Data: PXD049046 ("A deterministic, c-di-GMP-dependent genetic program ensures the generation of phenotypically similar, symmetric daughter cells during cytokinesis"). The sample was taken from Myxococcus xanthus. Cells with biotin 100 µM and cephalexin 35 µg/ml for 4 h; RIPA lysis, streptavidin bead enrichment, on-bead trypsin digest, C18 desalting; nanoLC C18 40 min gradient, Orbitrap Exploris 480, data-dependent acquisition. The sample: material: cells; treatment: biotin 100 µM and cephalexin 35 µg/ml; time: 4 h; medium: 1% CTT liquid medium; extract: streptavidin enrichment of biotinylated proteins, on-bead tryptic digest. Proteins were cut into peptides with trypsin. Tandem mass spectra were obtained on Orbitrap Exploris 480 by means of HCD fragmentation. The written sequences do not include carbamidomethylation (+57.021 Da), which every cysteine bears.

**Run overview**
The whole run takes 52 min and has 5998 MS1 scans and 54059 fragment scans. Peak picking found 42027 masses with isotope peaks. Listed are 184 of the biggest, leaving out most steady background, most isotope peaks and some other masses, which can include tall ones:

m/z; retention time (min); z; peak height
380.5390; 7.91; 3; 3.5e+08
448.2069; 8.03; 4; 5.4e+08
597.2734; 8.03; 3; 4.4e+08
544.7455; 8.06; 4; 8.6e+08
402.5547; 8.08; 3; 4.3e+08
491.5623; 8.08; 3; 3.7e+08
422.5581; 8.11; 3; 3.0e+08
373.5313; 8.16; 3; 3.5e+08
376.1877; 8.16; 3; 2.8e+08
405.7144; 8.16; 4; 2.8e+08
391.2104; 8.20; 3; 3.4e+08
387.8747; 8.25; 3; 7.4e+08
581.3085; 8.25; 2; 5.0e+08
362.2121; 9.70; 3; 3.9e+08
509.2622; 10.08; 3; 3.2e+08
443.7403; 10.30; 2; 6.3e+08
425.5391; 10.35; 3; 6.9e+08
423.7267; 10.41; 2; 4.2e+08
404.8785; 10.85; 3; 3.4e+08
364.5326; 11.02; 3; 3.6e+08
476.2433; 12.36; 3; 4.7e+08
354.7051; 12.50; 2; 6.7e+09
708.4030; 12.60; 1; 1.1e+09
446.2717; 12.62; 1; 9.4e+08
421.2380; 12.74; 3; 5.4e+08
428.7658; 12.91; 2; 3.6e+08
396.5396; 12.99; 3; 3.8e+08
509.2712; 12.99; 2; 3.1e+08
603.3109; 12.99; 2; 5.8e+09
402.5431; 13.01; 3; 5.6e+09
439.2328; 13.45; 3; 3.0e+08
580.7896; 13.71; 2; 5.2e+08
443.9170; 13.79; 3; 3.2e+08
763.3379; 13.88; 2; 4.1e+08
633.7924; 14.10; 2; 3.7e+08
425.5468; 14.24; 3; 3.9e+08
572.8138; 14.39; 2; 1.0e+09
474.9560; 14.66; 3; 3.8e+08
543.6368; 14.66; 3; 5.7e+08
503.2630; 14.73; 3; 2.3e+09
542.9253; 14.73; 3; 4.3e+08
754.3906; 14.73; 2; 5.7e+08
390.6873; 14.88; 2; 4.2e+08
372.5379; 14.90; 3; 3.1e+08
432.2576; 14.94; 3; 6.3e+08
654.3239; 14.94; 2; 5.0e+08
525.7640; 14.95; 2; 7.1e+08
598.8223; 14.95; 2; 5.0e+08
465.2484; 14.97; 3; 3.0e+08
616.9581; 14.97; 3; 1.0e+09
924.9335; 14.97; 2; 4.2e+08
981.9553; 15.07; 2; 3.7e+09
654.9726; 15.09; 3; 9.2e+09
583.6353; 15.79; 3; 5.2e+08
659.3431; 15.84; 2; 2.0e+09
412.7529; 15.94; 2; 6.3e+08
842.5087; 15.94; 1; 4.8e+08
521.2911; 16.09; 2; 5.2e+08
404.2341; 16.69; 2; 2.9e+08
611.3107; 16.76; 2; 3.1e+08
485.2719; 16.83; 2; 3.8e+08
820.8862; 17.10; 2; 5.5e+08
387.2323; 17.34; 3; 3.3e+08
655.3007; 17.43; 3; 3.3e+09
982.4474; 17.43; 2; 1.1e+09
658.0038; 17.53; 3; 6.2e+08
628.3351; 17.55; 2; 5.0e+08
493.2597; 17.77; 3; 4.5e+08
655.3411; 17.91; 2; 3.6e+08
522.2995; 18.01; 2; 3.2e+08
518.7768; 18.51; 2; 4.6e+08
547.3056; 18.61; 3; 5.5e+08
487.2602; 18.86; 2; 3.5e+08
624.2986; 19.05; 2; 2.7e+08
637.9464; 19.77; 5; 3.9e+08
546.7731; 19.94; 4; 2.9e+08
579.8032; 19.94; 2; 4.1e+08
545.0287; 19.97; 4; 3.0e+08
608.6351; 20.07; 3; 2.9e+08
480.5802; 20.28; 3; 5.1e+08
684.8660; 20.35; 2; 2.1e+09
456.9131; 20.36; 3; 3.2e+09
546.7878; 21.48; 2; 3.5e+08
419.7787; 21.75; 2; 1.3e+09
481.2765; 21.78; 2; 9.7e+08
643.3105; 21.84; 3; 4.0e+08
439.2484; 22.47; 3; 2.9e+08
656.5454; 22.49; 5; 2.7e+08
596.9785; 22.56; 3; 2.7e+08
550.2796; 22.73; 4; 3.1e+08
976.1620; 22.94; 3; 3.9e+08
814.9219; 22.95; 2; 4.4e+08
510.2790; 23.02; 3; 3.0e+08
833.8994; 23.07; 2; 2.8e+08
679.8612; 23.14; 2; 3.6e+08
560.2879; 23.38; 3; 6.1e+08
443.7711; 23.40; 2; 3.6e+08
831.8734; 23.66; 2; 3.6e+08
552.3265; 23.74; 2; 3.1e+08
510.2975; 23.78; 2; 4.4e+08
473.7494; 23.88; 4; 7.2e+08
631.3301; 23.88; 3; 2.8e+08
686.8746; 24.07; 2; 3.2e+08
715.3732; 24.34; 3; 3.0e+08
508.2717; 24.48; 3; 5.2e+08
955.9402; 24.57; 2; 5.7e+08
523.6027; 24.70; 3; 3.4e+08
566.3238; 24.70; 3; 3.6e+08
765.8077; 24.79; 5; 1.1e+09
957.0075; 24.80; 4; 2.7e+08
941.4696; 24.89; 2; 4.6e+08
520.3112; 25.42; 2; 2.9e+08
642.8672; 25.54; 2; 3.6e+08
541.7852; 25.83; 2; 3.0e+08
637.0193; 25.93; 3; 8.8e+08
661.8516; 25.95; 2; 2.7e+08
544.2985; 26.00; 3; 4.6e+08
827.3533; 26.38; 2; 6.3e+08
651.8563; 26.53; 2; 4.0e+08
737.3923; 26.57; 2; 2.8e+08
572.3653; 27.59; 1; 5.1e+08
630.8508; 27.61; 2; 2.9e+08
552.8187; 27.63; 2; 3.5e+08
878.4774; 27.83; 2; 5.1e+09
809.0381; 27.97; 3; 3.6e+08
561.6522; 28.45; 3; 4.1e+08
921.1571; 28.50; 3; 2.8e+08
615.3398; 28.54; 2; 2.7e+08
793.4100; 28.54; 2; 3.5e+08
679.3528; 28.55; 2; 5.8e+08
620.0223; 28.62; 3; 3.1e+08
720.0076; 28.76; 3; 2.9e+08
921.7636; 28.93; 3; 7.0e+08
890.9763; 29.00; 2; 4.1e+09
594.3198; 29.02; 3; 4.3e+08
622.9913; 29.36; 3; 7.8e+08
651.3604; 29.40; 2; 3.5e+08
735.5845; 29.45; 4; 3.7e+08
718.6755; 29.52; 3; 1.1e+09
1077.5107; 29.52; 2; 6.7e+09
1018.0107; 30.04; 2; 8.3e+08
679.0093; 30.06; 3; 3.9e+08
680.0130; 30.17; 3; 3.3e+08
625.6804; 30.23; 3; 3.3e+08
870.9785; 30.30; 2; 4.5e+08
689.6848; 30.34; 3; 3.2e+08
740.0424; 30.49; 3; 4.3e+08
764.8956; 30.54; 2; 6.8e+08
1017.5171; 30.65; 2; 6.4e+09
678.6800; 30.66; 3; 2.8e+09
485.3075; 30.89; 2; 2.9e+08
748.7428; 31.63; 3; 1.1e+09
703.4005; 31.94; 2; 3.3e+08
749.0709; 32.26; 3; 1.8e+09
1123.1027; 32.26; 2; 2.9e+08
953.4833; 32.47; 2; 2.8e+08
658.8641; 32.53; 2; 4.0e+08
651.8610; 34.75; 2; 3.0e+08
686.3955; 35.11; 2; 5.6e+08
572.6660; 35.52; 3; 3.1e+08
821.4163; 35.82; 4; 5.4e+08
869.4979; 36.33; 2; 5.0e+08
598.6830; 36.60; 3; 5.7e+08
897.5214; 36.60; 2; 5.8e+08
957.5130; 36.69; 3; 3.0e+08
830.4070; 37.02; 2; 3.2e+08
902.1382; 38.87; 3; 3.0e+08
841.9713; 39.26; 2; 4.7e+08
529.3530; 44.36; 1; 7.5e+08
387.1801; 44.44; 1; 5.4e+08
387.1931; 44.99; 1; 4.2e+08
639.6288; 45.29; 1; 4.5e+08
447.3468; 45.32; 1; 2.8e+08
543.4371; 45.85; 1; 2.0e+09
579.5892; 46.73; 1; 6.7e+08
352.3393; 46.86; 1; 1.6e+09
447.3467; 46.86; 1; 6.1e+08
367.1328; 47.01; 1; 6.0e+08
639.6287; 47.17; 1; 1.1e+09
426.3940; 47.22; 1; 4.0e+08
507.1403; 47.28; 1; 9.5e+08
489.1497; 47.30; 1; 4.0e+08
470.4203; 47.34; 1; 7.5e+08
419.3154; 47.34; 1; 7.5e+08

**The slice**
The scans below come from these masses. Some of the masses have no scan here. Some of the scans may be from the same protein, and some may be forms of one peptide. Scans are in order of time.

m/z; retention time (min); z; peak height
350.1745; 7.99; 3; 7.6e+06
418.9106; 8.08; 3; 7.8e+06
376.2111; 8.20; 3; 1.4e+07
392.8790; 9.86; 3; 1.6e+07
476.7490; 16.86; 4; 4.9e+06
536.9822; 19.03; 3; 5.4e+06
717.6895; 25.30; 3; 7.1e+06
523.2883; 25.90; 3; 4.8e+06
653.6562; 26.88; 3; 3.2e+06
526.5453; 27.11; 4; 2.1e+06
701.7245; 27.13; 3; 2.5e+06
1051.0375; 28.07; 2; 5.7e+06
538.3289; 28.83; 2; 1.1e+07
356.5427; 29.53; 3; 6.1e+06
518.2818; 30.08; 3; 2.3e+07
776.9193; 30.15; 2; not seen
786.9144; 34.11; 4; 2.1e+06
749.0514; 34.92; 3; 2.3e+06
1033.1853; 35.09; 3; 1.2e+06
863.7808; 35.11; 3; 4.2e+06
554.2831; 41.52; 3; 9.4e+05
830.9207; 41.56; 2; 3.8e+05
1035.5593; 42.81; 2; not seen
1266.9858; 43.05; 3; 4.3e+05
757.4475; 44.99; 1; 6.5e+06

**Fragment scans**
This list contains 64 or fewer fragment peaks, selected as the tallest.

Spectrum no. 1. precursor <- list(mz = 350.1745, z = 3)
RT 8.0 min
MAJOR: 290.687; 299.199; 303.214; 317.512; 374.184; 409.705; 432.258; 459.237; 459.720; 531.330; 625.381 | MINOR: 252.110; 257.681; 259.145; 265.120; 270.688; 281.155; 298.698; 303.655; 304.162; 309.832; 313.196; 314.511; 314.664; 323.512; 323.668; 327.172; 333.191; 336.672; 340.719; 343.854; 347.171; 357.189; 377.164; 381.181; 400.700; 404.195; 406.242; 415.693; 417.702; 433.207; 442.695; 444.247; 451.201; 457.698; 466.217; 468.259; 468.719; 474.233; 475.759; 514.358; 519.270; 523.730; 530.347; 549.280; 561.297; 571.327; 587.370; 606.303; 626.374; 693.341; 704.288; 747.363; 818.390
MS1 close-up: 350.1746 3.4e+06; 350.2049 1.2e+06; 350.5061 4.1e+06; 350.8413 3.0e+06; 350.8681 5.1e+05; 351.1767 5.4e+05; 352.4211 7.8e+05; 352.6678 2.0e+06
Leading candidate: MVAGEKEER, probability 0.99
Source protein: Long-chain-fatty-acid CoA ligase (MXAN_1528, Q1DC43)
Peaks accounted for:
409.705,y7++
374.184,y6++
459.237,y8++
304.162,y2+
433.207,y3+
747.363,y6+
561.297,y4+
818.390,y7+
400.700,y7-H2O++
336.672,y5-H2O++
281.155,y4++

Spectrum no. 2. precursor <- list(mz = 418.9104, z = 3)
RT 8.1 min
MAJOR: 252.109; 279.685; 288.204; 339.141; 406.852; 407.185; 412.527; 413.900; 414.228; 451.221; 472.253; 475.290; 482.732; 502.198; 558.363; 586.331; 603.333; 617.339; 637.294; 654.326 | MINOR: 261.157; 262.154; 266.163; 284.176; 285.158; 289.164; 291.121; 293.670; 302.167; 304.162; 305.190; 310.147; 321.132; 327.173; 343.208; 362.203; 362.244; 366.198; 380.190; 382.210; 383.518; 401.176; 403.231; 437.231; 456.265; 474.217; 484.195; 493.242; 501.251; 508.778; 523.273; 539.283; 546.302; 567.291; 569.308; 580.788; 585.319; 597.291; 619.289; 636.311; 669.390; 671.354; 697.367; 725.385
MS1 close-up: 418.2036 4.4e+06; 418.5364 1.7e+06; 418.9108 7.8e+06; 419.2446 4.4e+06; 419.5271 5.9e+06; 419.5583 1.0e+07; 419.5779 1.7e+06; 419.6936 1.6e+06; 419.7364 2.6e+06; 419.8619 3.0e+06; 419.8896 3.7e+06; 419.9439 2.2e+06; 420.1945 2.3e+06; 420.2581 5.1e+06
Leading candidate: SRVEPQPVSKK, probability 0.99
Source protein: Long-chain-fatty-acid CoA ligase (MXAN_1528, Q1DC43)
Peaks accounted for:
558.363,y5+
472.253,b4+
279.685,y5++
569.308,b5+
285.158,b5++
697.367,b6+
669.390,y6-NH3+
343.208,b3+
362.244,y3+
546.302,b10-NH3++

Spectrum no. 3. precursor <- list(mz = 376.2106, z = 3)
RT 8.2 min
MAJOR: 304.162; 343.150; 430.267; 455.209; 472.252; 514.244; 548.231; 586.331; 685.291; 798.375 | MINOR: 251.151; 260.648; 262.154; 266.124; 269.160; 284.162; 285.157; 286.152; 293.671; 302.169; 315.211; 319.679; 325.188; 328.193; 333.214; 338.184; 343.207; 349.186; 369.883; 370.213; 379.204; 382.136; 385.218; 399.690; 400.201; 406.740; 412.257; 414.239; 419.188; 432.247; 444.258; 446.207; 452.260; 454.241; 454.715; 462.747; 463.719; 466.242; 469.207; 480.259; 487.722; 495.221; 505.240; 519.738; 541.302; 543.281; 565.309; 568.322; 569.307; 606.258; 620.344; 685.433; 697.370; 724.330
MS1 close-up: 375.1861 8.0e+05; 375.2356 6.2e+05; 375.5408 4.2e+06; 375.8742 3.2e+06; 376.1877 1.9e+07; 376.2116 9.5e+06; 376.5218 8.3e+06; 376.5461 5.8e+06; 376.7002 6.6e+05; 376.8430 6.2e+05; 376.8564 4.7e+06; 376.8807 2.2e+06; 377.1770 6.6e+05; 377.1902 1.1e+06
Against scan 2, this peptide measures about 128.10 Da lighter. The peaks in common include scan 2's b3+, b4+, b5+, b5++ and b6+. Shifted by that mass: scan 2's y5+ to 430.267 (y4+ here).
Leading candidate: SRVEPQPVSK, probability 0.99
Source protein: Long-chain-fatty-acid CoA ligase (MXAN_1528, Q1DC43)
Peaks accounted for:
472.252,b4+
430.267,y4+
343.207,b3+
541.302,y5-NH3+
569.307,b5+
319.679,y6-NH3++
444.258,a4+
370.213,precursor-H2O+++
333.214,y3+
285.157,b5++
284.162,PVS internal
454.241,b4-H2O+
315.211,a3+
697.370,b6+
412.257,y4-H2O+
328.193,y6++
349.186,b6++
385.218,RVE internal
325.188,QPV internal
Further peaks fit a co-eluting peptide: VTQLHEDER [z=3] - y2+ 304.162, y3+ 419.188, y4+ 548.231, y5+ 685.291, y6+ 798.375

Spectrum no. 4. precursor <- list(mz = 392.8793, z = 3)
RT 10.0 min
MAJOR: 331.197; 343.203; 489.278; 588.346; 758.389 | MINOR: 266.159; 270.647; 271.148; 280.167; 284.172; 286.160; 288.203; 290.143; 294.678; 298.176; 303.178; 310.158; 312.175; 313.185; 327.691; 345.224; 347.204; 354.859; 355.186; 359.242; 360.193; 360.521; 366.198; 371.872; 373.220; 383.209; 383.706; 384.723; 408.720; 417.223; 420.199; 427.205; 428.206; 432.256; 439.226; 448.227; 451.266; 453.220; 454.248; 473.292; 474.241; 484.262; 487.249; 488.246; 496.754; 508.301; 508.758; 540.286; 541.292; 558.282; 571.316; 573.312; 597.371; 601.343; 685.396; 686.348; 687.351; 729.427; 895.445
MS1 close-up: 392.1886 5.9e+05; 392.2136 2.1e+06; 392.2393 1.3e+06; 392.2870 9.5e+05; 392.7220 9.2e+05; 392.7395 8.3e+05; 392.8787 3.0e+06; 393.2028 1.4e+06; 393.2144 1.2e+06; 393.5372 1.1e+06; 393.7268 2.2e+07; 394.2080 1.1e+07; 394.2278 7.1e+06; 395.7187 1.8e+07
Leading candidate: AIPHANVGNQR, probability 0.99
Source protein: WGR domain protein (MXAN_2892, Q1D8C0)
Peaks accounted for:
758.389,y7+
496.754,y9++
448.227,y8++
687.351,y6+
474.241,y4+
488.246,y9-NH3++
303.178,y2+
895.445,y8+
573.312,y5+
417.223,y3+
Further peaks fit a co-eluting peptide: TPVGSGIR [z=2] - y2+ 288.203, b3+ 298.176, y3+ 345.224, y4+ 432.256, y5+ 489.278, y6+ 588.346, y7+ 685.396

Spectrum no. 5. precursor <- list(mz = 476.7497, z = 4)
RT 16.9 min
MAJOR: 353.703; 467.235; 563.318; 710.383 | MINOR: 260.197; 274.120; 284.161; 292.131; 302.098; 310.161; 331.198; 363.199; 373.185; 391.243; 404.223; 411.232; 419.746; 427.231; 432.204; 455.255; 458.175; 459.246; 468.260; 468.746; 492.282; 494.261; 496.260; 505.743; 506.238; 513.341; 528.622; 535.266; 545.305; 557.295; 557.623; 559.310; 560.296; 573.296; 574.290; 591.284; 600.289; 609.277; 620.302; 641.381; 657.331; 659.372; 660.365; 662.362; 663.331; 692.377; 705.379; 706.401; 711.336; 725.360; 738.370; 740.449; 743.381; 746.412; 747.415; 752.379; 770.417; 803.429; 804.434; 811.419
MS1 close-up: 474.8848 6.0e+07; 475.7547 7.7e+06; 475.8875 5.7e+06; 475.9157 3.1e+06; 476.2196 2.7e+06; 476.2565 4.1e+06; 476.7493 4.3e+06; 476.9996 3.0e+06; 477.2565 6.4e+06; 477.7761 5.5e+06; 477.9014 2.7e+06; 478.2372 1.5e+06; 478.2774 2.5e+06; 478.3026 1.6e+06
Leading candidate: no reliable match

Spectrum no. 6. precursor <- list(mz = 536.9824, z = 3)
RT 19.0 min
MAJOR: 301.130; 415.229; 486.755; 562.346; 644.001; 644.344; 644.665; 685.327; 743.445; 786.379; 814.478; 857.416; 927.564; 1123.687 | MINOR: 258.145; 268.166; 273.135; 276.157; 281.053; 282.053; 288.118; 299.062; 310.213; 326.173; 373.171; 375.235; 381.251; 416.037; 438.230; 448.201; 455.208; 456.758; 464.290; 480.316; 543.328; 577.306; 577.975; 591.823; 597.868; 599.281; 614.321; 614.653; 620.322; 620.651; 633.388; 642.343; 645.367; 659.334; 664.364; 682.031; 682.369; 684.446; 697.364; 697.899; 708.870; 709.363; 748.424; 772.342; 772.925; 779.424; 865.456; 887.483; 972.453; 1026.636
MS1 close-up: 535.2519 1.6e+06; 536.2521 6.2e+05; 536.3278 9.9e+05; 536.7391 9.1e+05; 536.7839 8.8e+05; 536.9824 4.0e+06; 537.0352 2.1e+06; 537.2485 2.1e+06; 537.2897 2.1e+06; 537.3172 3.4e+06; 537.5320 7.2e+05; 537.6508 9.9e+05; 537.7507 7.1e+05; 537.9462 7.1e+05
Leading candidate: LTEAAPVLAVTKPGNK, probability 0.99
Source protein: Long-chain-fatty-acid CoA ligase (MXAN_1528, Q1DC43)
Peaks accounted for:
562.346,y11++
814.478,y8+
927.564,y9+
415.229,y4+
743.445,y7+
1123.687,y11+
597.868,b12++
381.251,APVL internal
697.899,y14++
310.213,PVL internal
633.388,y13++
543.328,y5+
464.290,y9++
682.369,b7+
373.171,TEAA internal
1026.636,y10+
748.424,y15++
326.173,b3-H2O+
664.364,b7-H2O+
480.316,PVLAV internal
268.166,APV internal

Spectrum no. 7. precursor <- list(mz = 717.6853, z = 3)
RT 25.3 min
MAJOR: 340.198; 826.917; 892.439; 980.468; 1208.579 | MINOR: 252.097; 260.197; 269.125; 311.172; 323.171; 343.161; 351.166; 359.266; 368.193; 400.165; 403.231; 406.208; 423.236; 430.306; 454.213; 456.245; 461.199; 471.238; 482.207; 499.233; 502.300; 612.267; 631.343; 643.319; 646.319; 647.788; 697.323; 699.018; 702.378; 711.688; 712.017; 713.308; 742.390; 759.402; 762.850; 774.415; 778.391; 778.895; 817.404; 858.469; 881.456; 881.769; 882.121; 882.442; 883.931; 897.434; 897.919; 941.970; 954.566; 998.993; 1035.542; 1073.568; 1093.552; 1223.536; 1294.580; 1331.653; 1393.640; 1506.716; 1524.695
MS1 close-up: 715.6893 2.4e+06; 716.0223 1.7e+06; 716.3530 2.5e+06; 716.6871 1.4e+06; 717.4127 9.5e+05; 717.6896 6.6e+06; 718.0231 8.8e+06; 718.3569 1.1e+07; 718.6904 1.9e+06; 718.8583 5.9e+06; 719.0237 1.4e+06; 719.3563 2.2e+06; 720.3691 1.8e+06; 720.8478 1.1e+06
Leading candidate: GPNVMPGYFGDREATEAVLK, probability 0.90
Source protein: Long-chain-fatty-acid CoA ligase (MXAN_1528, Q1DC43)
Peaks accounted for:
826.917,y15++
892.439,y16++
340.198,a4+
368.193,b4+
269.125,b3+
260.197,y2+
499.233,b5+
482.207,b5-NH3+
941.970,y17++
998.993,y18++
471.238,a5+
311.172,PNV internal
712.017,precursor-NH3+++
351.166,b4-NH3+
252.097,b3-NH3+
430.306,y4+
778.895,y14++ isotope
778.391,y14++
883.931,y16-NH3++
359.266,y3+
711.688,precursor-H2O+++
Further peaks fit a co-eluting peptide: NLDLYDAEVIDR [z=2] - b3+ 343.161, y3+ 403.231, b4+ 456.245, y4+ 502.300, y5+ 631.343, y6+ 702.378, y7+ 817.404, y8+ 980.468, y9+ 1093.552, y10+ 1208.579

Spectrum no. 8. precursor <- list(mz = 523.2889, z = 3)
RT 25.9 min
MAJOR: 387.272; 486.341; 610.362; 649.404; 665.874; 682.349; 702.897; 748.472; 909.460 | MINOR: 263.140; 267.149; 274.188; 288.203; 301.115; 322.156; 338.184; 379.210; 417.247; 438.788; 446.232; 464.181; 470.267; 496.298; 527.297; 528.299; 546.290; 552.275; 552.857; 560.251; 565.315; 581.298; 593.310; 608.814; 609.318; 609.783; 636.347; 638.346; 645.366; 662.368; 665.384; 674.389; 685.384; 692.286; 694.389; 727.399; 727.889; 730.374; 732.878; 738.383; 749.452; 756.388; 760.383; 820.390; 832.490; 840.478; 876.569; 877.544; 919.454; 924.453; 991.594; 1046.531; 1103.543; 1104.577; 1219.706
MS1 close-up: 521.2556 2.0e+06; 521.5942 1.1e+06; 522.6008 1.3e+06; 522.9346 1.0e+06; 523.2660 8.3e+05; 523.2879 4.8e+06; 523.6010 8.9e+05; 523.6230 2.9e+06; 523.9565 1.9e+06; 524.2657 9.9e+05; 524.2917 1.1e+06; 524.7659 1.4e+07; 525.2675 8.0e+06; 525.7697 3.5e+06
Leading candidate: YGQDLDKVYVLVR, probability 0.99
Source protein: Long-chain-fatty-acid CoA ligase (MXAN_1528, Q1DC43)
Peaks accounted for:
702.897,y12++
649.404,y5+
387.272,y3+
486.341,y4+
748.472,y6+
610.362,y10++
665.874,y11-NH3++
301.115,GQD internal
991.594,y8+
674.389,y11++
876.569,y7+
919.454,b8+
274.188,y2+
694.389,y12-NH3++
665.384,y11-H2O++
438.788,y7++
820.390,b7+
464.181,b4+
1219.706,y10+
263.140,VY internal
496.298,y8++
692.286,b6+

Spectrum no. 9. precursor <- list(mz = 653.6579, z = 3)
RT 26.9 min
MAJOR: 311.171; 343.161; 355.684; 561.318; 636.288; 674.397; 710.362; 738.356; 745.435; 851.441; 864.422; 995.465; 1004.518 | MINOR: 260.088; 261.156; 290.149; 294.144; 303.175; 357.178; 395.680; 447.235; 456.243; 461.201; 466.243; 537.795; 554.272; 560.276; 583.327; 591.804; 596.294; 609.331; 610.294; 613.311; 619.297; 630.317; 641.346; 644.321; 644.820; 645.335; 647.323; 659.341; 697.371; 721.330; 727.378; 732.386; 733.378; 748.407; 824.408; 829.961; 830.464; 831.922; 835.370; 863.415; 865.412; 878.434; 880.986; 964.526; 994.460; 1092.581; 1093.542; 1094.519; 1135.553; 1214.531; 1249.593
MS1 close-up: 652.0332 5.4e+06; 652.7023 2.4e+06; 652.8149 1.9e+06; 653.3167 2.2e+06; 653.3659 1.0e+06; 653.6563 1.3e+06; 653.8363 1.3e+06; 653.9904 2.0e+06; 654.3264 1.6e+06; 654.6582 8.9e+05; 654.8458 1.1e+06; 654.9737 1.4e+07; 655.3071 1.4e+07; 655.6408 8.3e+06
Leading candidate: RIYQLASGDMNPFYAGR, probability 0.99
Source protein: Long-chain-fatty-acid CoA ligase (MXAN_1528, Q1DC43)
Peaks accounted for:
710.362,y6+
1004.518,b9+
738.356,b13-H2O++
864.422,b15++
674.397,b5+
355.684,y6++
745.435,b6+
561.318,b4+
466.243,y4+
613.311,y5+
824.408,y7+
596.294,y5-NH3+
1249.593,b11+
1135.553,b10+
303.175,y3+
260.088,SGD internal
1214.531,y11+
Further peaks fit a co-eluting peptide: VDQLLQYWGGK [z=2] - y3+ 261.156, b3+ 343.161, y4+ 447.235, b4+ 456.243, y7+ 851.441, y8+ 964.526, y9+ 1092.581

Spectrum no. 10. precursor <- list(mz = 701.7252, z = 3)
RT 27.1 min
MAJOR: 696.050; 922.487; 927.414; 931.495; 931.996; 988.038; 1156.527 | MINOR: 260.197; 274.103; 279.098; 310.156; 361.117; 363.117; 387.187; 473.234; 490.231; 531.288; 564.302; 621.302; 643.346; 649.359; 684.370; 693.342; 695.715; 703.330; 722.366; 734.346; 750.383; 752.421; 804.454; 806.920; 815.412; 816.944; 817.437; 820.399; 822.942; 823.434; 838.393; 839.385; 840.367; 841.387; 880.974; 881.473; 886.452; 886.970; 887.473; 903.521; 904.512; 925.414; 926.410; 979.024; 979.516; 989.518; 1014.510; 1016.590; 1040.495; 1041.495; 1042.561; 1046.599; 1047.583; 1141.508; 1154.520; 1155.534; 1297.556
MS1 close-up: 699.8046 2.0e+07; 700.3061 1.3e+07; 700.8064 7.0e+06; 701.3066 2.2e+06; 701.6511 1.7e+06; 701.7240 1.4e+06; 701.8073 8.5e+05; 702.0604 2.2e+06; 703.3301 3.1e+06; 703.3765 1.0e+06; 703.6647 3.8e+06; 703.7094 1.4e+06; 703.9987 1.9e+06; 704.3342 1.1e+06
Leading candidate: KITQEFASRPPFIEQALK, probability 0.99
Source protein: Long-chain-fatty-acid CoA ligase (MXAN_1528, Q1DC43)
Peaks accounted for:
931.996,y16++ isotope
931.495,y16++
696.050,precursor-NH3+++
988.038,y17++
922.487,b16++
752.421,y13++
887.473,b15++ isotope
881.473,y15++ isotope
816.944,y14++
260.197,y2+
979.516,y17-NH3++
531.288,b9++
880.974,y15++
886.970,b15++
822.942,b14++
979.024,b17++

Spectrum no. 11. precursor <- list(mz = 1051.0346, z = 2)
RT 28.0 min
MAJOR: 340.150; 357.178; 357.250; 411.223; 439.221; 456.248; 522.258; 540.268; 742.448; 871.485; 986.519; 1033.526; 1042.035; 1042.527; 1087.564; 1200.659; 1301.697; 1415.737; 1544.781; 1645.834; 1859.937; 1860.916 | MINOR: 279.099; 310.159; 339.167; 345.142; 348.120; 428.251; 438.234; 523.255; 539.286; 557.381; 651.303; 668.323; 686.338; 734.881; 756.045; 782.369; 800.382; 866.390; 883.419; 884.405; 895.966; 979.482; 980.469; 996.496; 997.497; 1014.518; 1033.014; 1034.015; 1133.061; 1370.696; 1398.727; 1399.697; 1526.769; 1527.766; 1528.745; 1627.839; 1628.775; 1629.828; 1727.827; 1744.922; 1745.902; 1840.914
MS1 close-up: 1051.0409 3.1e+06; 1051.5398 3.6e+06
Leading candidate: QLDVTENTLTDEGQSLLPK, probability 0.99
Source protein: WGR domain protein (MXAN_2892, Q1D8C0)
Peaks accounted for:
1042.527,precursor-NH3++
1087.564,y10+
1645.834,y15+
1042.035,precursor-H2O++
357.178,b3+
1415.737,y13+
1301.697,y12+
1200.659,y11+
986.519,y9+
1544.781,y14+
357.250,y3+
540.268,b5-NH3+
1859.937,y17+
456.248,b4+
340.150,b3-NH3+
871.485,y8+
742.448,y7+
439.221,b4-NH3+
884.405,b8-NH3+
339.167,b3-H2O+
438.234,b4-H2O+
1398.727,y13-NH3+
1744.922,y16+
668.323,b6-H2O+
1527.766,y14-NH3+
1840.914,b17-NH3+
428.251,a4+
883.419,b8-H2O+
997.497,b9-NH3+
1014.518,b9+
1627.839,y15-H2O+
800.382,b7+
539.286,b5-H2O+
996.496,b9-H2O+
782.369,b7-H2O+
345.142,TEN internal
1727.827,b16-NH3+
686.338,b6+
1526.769,y14-H2O+

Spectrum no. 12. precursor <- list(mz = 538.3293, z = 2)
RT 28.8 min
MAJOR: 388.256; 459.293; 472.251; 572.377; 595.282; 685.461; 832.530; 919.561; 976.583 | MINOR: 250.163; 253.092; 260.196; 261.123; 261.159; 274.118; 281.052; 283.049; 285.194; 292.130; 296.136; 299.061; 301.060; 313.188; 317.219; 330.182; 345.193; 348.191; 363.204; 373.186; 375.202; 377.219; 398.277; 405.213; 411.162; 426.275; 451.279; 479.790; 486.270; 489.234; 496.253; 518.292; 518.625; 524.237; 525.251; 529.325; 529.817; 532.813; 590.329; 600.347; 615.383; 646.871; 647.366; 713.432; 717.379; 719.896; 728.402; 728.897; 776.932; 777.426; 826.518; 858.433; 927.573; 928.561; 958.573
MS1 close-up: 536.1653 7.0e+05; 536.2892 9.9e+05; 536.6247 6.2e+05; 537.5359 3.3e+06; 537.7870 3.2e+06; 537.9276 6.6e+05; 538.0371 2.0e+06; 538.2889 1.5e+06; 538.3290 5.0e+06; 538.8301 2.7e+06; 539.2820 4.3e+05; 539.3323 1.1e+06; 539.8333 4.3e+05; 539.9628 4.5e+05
Leading candidate: VGSFLLAAGIK, probability 0.99
Source protein: Long-chain-fatty-acid CoA ligase (MXAN_1528, Q1DC43)
Peaks accounted for:
976.583,y10+
685.461,y7+
572.377,y6+
459.293,y5+
919.561,y9+
832.530,y8+
388.256,y4+
317.219,y3+
274.118,GSF-H2O internal
479.790,y10-H2O++
451.279,y9-H2O++
405.213,GSFL internal
958.573,y10-H2O+
330.182,SFL-H2O internal
529.817,precursor-NH3++
313.188,LAAG internal
373.186,b4-H2O+
529.325,precursor-H2O++
348.191,SFL internal
292.130,GSF internal
260.196,y2+
486.270,b5-H2O+
261.159,FL internal
Further peaks fit a co-eluting peptide: SHADLAPYIDHTLLKPEAR [z=4] - b3+ 296.136, y3+ 375.202, b4+ 411.162, y4+ 472.251, b6+ 595.282, y5+ 600.347, y6+ 713.432, y7+ 826.518

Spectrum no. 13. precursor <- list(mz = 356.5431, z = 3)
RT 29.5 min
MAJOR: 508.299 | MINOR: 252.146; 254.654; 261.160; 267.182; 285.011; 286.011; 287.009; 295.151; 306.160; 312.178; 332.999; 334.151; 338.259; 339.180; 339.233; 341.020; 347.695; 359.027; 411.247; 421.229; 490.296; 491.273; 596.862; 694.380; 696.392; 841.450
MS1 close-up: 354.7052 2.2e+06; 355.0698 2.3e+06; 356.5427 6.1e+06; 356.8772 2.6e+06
Leading candidate: LLFWPVHR, probability 0.99
Source protein: Long-chain-fatty-acid CoA ligase (MXAN_1528, Q1DC43)
Peaks accounted for:
508.299,y4+
254.654,y4++
694.380,y5+
339.180,y5-NH3++
312.178,y2+
411.247,y3+
347.695,y5++
491.273,y4-NH3+
295.151,y2-NH3+
261.160,LF internal
421.229,y6++
841.450,y6+

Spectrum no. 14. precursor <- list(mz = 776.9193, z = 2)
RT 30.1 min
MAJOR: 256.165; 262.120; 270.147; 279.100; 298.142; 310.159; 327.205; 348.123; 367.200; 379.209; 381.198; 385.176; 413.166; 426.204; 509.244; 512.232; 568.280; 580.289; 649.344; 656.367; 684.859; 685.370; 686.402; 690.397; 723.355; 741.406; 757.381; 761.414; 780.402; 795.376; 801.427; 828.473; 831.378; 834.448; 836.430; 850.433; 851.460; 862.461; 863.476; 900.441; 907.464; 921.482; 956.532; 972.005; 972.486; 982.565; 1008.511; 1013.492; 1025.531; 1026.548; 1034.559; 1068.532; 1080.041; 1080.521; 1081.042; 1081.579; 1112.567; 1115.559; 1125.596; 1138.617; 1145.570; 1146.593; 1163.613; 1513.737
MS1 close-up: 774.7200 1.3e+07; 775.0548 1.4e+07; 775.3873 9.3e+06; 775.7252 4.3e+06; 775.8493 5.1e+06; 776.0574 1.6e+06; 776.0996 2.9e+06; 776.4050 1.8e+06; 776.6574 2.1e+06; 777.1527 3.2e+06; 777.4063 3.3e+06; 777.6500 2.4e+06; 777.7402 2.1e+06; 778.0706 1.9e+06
Leading candidate: ALADK(bio)AAAFAHLK, probability 0.35
Source protein: WGR domain protein (MXAN_2892, Q1D8C0), if the peptide is right
Peaks accounted for:
256.165,b3+
684.859,y11++
828.473,y8+
1068.532,b9-NH3+
649.344,y10++
686.402,y6+
741.406,y12++

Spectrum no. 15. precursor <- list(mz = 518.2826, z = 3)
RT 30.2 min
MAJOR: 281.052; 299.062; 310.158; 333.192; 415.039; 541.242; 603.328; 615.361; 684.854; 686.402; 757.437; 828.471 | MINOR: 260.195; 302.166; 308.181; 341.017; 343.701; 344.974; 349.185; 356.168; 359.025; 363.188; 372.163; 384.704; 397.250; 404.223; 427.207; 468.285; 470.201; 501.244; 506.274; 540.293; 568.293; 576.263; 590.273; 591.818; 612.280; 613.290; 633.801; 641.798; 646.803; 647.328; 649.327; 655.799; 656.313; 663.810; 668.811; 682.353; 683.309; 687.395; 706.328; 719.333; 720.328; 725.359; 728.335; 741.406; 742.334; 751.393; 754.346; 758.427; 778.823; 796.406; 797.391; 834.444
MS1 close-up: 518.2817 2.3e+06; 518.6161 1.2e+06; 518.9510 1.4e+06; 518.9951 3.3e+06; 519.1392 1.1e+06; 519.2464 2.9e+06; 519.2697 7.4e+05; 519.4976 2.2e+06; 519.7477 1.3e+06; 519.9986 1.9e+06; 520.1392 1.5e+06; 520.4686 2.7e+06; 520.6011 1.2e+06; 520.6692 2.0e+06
Leading candidate: ALADK(bio)AAAFAHLK, probability 0.90
Source protein: WGR domain protein (MXAN_2892, Q1D8C0)
Peaks accounted for:
684.854,y11++
686.402,y6+
757.437,y7+
615.361,y5+
828.471,y8+
541.242,ADK(bio) internal
796.406,b6+
725.359,b5+
591.818,y9++
468.285,y4+
397.250,y3+
612.280,ADK(bio)A internal
649.327,y10++
308.181,y5++
260.195,y2+
343.701,y6++
741.406,y12++
647.328,b11++
356.168,FAH internal
363.188,b5++
427.207,AFAH internal

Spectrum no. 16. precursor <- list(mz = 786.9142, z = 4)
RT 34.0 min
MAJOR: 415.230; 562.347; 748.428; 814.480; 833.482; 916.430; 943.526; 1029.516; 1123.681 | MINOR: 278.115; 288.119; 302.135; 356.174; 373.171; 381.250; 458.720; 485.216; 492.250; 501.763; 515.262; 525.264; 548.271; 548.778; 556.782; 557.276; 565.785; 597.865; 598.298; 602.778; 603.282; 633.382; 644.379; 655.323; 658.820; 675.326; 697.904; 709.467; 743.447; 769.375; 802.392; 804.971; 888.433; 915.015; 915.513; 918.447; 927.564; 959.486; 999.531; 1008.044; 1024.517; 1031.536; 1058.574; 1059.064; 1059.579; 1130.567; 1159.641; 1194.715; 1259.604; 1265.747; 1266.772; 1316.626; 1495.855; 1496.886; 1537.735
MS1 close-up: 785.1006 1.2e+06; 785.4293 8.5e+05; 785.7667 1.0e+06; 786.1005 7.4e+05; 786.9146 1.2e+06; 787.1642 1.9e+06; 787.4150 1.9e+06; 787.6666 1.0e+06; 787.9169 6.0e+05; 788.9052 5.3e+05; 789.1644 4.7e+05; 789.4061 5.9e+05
Against scan 6, this peptide measures about 1535.70 Da heavier. The peaks in common include that scan's y7+, y8+, y9+, y11+, y11++, y13++, y14++ and y15++.
Leading candidate: AFHELGFNITEGYGLTEAAPVLAVTKPGNK, probability 0.99
Source protein: Long-chain-fatty-acid CoA ligase (MXAN_1528, Q1DC43)
Peaks accounted for:
1123.681,y11+
916.430,b8+
833.482,y17++
748.428,y15++
562.347,y11++
814.480,y8+
1029.516,b9+
415.230,y4+
943.526,y19++
697.904,y14++
644.379,y6+
743.447,y7+
927.564,y9+
1316.626,b12+
802.392,b7+
633.382,y13++
1008.044,y20++
557.276,b10-NH3++
515.262,b9++
302.135,TEA internal
556.782,b10-H2O++
804.971,y16++
1265.747,y13+
288.119,TEG internal
1194.715,y12+
1058.574,y21++
485.216,b4+
915.513,y18++ isotope
597.865,y12++
565.785,b10++
598.298,b5+
658.820,b12++
655.323,b6+
915.015,y18++
381.250,APVL internal
1495.855,y15+
278.115,GYG internal
356.174,b3+
999.531,y20-NH3++
1259.604,b11+
458.720,b8++
888.433,a8+
1130.567,b10+
373.171,TEAA internal

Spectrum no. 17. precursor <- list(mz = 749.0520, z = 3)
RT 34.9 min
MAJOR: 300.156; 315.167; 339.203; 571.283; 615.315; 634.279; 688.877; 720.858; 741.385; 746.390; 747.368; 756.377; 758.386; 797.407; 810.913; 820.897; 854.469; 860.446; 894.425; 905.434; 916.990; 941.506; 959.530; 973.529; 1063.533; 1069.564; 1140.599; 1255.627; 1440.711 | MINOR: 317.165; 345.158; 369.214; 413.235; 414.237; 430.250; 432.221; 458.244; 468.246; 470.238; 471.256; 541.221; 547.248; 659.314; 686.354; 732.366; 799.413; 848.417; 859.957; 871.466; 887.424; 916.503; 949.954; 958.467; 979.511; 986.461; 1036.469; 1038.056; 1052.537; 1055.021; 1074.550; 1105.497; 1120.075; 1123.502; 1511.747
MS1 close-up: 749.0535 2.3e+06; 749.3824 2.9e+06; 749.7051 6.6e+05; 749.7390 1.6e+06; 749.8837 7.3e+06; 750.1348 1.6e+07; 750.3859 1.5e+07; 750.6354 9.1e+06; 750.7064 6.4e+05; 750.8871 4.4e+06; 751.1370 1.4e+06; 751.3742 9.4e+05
Leading candidate: VLPQLETLDISMGTLSDEGAR, probability 0.90
Source protein: WGR domain protein (MXAN_2892, Q1D8C0)
Peaks accounted for:
905.434,y9+
634.279,y6+
747.368,y7+
547.248,y5+
1123.502,y11+
432.221,y4+
887.424,y9-H2O+
848.417,y8+
1036.469,y10+
1105.497,y11-H2O+
Further peaks fit a co-eluting peptide: SNLVGMGVLPLQFEAGQDAQSLGLTGHEK [z=4] - b3+ 315.167, b4+ 414.237, y4+ 470.238, b5+ 471.256, y5+ 571.283, b7+ 659.314, y7+ 741.385, b8+ 758.386, y8+ 854.469, b9+ 871.466, y9+ 941.506, y10+ 1069.564, y11+ 1140.599, y12+ 1255.627, y14+ 1440.711, y15+ 1511.747

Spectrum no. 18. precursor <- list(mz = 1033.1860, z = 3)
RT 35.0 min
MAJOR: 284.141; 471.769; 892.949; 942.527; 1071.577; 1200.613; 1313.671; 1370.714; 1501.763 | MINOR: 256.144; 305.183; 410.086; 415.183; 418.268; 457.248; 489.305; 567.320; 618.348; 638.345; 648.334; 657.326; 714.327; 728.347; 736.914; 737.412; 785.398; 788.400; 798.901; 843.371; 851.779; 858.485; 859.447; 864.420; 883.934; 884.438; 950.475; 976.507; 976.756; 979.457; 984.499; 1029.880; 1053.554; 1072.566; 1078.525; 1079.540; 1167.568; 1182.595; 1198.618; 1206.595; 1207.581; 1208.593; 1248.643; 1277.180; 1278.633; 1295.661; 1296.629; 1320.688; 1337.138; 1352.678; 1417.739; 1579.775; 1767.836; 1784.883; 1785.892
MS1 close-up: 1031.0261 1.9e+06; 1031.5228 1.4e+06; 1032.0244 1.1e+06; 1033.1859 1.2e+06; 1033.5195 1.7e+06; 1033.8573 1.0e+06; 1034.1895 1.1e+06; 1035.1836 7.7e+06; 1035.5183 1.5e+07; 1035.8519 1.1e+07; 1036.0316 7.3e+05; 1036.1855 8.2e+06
Leading candidate: QKVEVLDGDITDPWMGLEEPQVEALTGK, probability 0.90
Source protein: Long-chain-fatty-acid CoA ligase (MXAN_1528, Q1DC43)
Peaks accounted for:
942.527,y9+
1370.714,y13+
1200.613,y11+
1313.671,b12+
1071.577,y10+
892.949,y16++
1501.763,y14+
471.769,y9++
284.141,PW internal
305.183,y3+
1296.629,b12-NH3+
489.305,y5+
618.348,y6+
1182.595,y11-H2O+
884.438,y16-NH3++
256.144,PW-CO internal
1053.554,y10-H2O+
984.499,b9+
864.420,b15++
1295.661,b12-H2O+
1198.618,b11+
883.934,b16-H2O++
1579.775,b14-NH3+
648.334,b12-H2O++
418.268,y4+
714.327,PWMGLE internal
798.901,b14++
567.320,b5-NH3+
657.326,b12++
415.183,PWM internal
1767.836,b16-NH3+
1078.525,b19++
950.475,y17++

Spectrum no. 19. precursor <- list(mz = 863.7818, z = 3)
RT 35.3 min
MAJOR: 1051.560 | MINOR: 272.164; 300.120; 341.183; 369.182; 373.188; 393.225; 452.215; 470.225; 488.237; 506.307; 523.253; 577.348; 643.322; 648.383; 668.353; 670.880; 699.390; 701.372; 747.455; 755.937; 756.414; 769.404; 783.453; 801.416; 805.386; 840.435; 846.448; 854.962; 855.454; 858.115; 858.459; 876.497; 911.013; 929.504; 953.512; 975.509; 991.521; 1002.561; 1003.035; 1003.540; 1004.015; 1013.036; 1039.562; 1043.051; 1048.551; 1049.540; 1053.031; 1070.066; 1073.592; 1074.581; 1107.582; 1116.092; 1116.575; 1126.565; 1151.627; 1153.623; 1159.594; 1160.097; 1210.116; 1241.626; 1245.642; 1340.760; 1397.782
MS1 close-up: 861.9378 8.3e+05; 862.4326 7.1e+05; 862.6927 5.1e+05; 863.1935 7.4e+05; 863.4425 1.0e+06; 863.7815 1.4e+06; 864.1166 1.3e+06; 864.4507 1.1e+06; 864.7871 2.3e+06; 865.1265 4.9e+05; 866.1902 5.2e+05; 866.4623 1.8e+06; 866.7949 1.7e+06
Leading candidate: VATSEPFQPLRDSLGDEGALAFIR, probability 0.98
Source protein: Long-chain-fatty-acid CoA ligase (MXAN_1528, Q1DC43)
Peaks accounted for:
1051.560,y19++
1160.097,y21++ isotope
1210.116,y22++
1159.594,y21++
470.225,b5-H2O+
1048.551,y10+
1003.540,y18++ isotope
1116.092,y20++
747.455,y7+
876.497,y8+
506.307,y4+
858.115,precursor-NH3+++
929.504,y17++
373.188,PFQ internal
1245.642,y23++
488.237,b5+
1003.035,y18++
341.183,b4-H2O+
272.164,b3+
1043.051,y19-NH3++
1107.582,y20-NH3++
991.521,y9+

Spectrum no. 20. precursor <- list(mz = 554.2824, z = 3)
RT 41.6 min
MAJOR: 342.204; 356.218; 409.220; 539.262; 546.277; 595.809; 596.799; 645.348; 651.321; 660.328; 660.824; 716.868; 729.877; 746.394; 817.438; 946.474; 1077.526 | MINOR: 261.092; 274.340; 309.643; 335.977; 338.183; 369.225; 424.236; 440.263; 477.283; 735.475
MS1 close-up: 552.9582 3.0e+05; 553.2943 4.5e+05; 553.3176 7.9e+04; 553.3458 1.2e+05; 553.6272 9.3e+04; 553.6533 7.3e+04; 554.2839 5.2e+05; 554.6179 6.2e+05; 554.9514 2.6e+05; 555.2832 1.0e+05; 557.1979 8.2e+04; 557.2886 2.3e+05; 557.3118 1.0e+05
Leading candidate: DLLELMEATVHAYR, probability 0.99
Source protein: Long-chain-fatty-acid CoA ligase (MXAN_1528, Q1DC43)
Peaks accounted for:
946.474,y8+
546.277,y4+
817.438,y7+
746.394,y6+
409.220,y3+
1077.526,y9+
539.262,y9++
595.809,y10++
645.348,y5+
716.868,y12++
660.824,y11++ isotope
342.204,b3+
356.218,LLE internal
651.321,y11-H2O++
660.328,y11++
338.183,y2+
261.092,ME internal

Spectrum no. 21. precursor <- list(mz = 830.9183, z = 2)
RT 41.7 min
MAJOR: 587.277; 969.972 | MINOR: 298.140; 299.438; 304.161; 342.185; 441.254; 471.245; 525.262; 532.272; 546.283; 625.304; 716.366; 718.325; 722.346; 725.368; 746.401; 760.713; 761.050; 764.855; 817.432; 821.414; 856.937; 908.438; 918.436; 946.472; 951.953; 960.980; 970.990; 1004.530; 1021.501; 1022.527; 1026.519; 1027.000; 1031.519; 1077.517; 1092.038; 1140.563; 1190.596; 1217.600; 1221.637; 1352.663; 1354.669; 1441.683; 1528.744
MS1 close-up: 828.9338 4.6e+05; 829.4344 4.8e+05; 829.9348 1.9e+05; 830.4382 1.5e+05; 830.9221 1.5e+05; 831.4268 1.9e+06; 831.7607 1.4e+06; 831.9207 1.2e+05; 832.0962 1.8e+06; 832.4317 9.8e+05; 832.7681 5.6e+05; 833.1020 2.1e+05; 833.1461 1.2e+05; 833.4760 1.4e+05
The same neutral mass as scan 20, at another charge and at about the same time. Recurring here: that scan's y4+, y6+, y7+, y8+ and y9+.
Leading candidate: DLLELMEATVHAYR, probability 0.90
Source protein: Long-chain-fatty-acid CoA ligase (MXAN_1528, Q1DC43)
Peaks accounted for:
1077.517,y9+
946.472,y8+
471.245,b4+
817.432,y7+
546.283,y4+
1190.596,y10+
746.401,y6+
Further peaks fit a co-eluting peptide: VLPMLPEALSSHWLSLMPGEER [z=3] - y2+ 304.161, b4+ 441.254, y5+ 587.277, y8+ 918.436, y9+ 1031.519, y10+ 1217.600, y12+ 1441.683

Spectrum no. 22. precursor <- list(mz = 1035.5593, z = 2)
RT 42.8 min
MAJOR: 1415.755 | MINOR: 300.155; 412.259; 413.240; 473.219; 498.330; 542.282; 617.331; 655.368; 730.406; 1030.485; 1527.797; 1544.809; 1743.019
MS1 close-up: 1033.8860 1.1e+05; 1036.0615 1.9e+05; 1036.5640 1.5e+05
Leading candidate: LGELLEPGDFVGLIGDLGAGK, probability 0.90
Source protein: tRNA threonylcarbamoyladenosine biosynthesis protein TsaE (BHS09_21465, A0AAE6KTN2)
Peaks accounted for:
1415.755,y15+
300.155,b3+
1544.809,y16+
655.368,b6+
413.240,b4+
617.331,y7+
730.406,y8+
1527.797,y16-NH3+

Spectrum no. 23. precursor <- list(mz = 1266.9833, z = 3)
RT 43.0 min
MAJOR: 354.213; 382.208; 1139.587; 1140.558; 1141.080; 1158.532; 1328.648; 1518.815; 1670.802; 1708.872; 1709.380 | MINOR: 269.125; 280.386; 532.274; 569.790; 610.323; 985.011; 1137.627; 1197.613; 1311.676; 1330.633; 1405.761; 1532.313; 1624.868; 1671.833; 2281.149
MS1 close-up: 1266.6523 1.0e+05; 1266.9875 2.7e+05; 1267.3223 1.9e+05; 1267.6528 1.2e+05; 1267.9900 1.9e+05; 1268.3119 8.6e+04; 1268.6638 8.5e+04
Leading candidate: GPGGIPAGENTILDIIPVDQ(deam)VAGATIGITAHAMDVEER, probability 0.55
Source protein: Long-chain-fatty-acid CoA ligase (MXAN_1528, Q1DC43), if the peptide is right
Peaks accounted for:
1709.380,y33++
1141.080,y22++
1518.815,b16+
382.208,b5+
1670.802,y16+
1328.648,y12+
1158.532,y10+
532.274,y4+
1197.613,y23++
1405.761,b15+
1311.676,y25++
1532.313,y29++
2281.149,y22+
269.125,b4+

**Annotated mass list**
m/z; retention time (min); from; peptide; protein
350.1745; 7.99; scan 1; MVAGEKEER; Long-chain-fatty-acid CoA ligase (Q1DC43)
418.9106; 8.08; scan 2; SRVEPQPVSKK; Long-chain-fatty-acid CoA ligase (Q1DC43)
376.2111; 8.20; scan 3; SRVEPQPVSK; Long-chain-fatty-acid CoA ligase (Q1DC43)
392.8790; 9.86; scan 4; AIPHANVGNQR; WGR domain protein (Q1D8C0)
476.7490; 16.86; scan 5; unknown; -
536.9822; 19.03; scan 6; LTEAAPVLAVTKPGNK; Long-chain-fatty-acid CoA ligase (Q1DC43)
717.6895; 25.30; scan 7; GPNVMPGYFGDREATEAVLK; Long-chain-fatty-acid CoA ligase (Q1DC43)
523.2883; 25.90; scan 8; YGQDLDKVYVLVR; Long-chain-fatty-acid CoA ligase (Q1DC43)
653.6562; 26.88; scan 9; RIYQLASGDMNPFYAGR; Long-chain-fatty-acid CoA ligase (Q1DC43)
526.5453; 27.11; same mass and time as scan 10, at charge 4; KITQEFASRPPFIEQALK; Long-chain-fatty-acid CoA ligase (Q1DC43)
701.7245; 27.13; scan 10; KITQEFASRPPFIEQALK; Long-chain-fatty-acid CoA ligase (Q1DC43)
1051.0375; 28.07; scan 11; QLDVTENTLTDEGQSLLPK; WGR domain protein (Q1D8C0)
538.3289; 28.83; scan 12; VGSFLLAAGIK; Long-chain-fatty-acid CoA ligase (Q1DC43)
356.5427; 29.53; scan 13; LLFWPVHR; Long-chain-fatty-acid CoA ligase (Q1DC43)
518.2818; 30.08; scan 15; ALADK(bio)AAAFAHLK; WGR domain protein (Q1D8C0)
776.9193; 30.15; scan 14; ALADK(bio)AAAFAHLK (only a guess); WGR domain protein (Q1D8C0), if the peptide is right
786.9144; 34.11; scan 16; AFHELGFNITEGYGLTEAAPVLAVTKPGNK; Long-chain-fatty-acid CoA ligase (Q1DC43)
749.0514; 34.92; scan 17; VLPQLETLDISMGTLSDEGAR; WGR domain protein (Q1D8C0)
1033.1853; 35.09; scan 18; QKVEVLDGDITDPWMGLEEPQVEALTGK; Long-chain-fatty-acid CoA ligase (Q1DC43)
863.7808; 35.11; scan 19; VATSEPFQPLRDSLGDEGALAFIR; Long-chain-fatty-acid CoA ligase (Q1DC43)
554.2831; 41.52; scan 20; DLLELMEATVHAYR; Long-chain-fatty-acid CoA ligase (Q1DC43)
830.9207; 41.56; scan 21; DLLELMEATVHAYR; Long-chain-fatty-acid CoA ligase (Q1DC43)
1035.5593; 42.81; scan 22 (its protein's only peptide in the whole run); LGELLEPGDFVGLIGDLGAGK; tRNA threonylcarbamoyladenosine biosynthesis protein TsaE (A0AAE6KTN2) (rests on one peptide)
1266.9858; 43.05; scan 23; GPGGIPAGENTILDIIPVDQ(deam)VAGATIGITAHAMDVEER (uncertain); Long-chain-fatty-acid CoA ligase (Q1DC43), if the peptide is right
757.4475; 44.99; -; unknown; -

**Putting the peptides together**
- Scans 1, 2, 3, 6, 7, 8, 9, 10, 12, 13, 16, 18, 19, 20 and 21: 14 peptides of Long-chain-fatty-acid CoA ligase (MXAN_1528, Q1DC43). These scans cover residues 39-51, 66-117, 372-388, 416-426, 562-575, 582-590, 603-613, 822-839, 859-866, 889-918 and 950-969 of its 1470 residues. Scan 23 may belong here too.
- Scans 4, 11, 15 and 17: 4 peptides of WGR domain protein (MXAN_2892, Q1D8C0). These scans cover residues 375-438 of its 451 residues. Scan 14 may belong here too.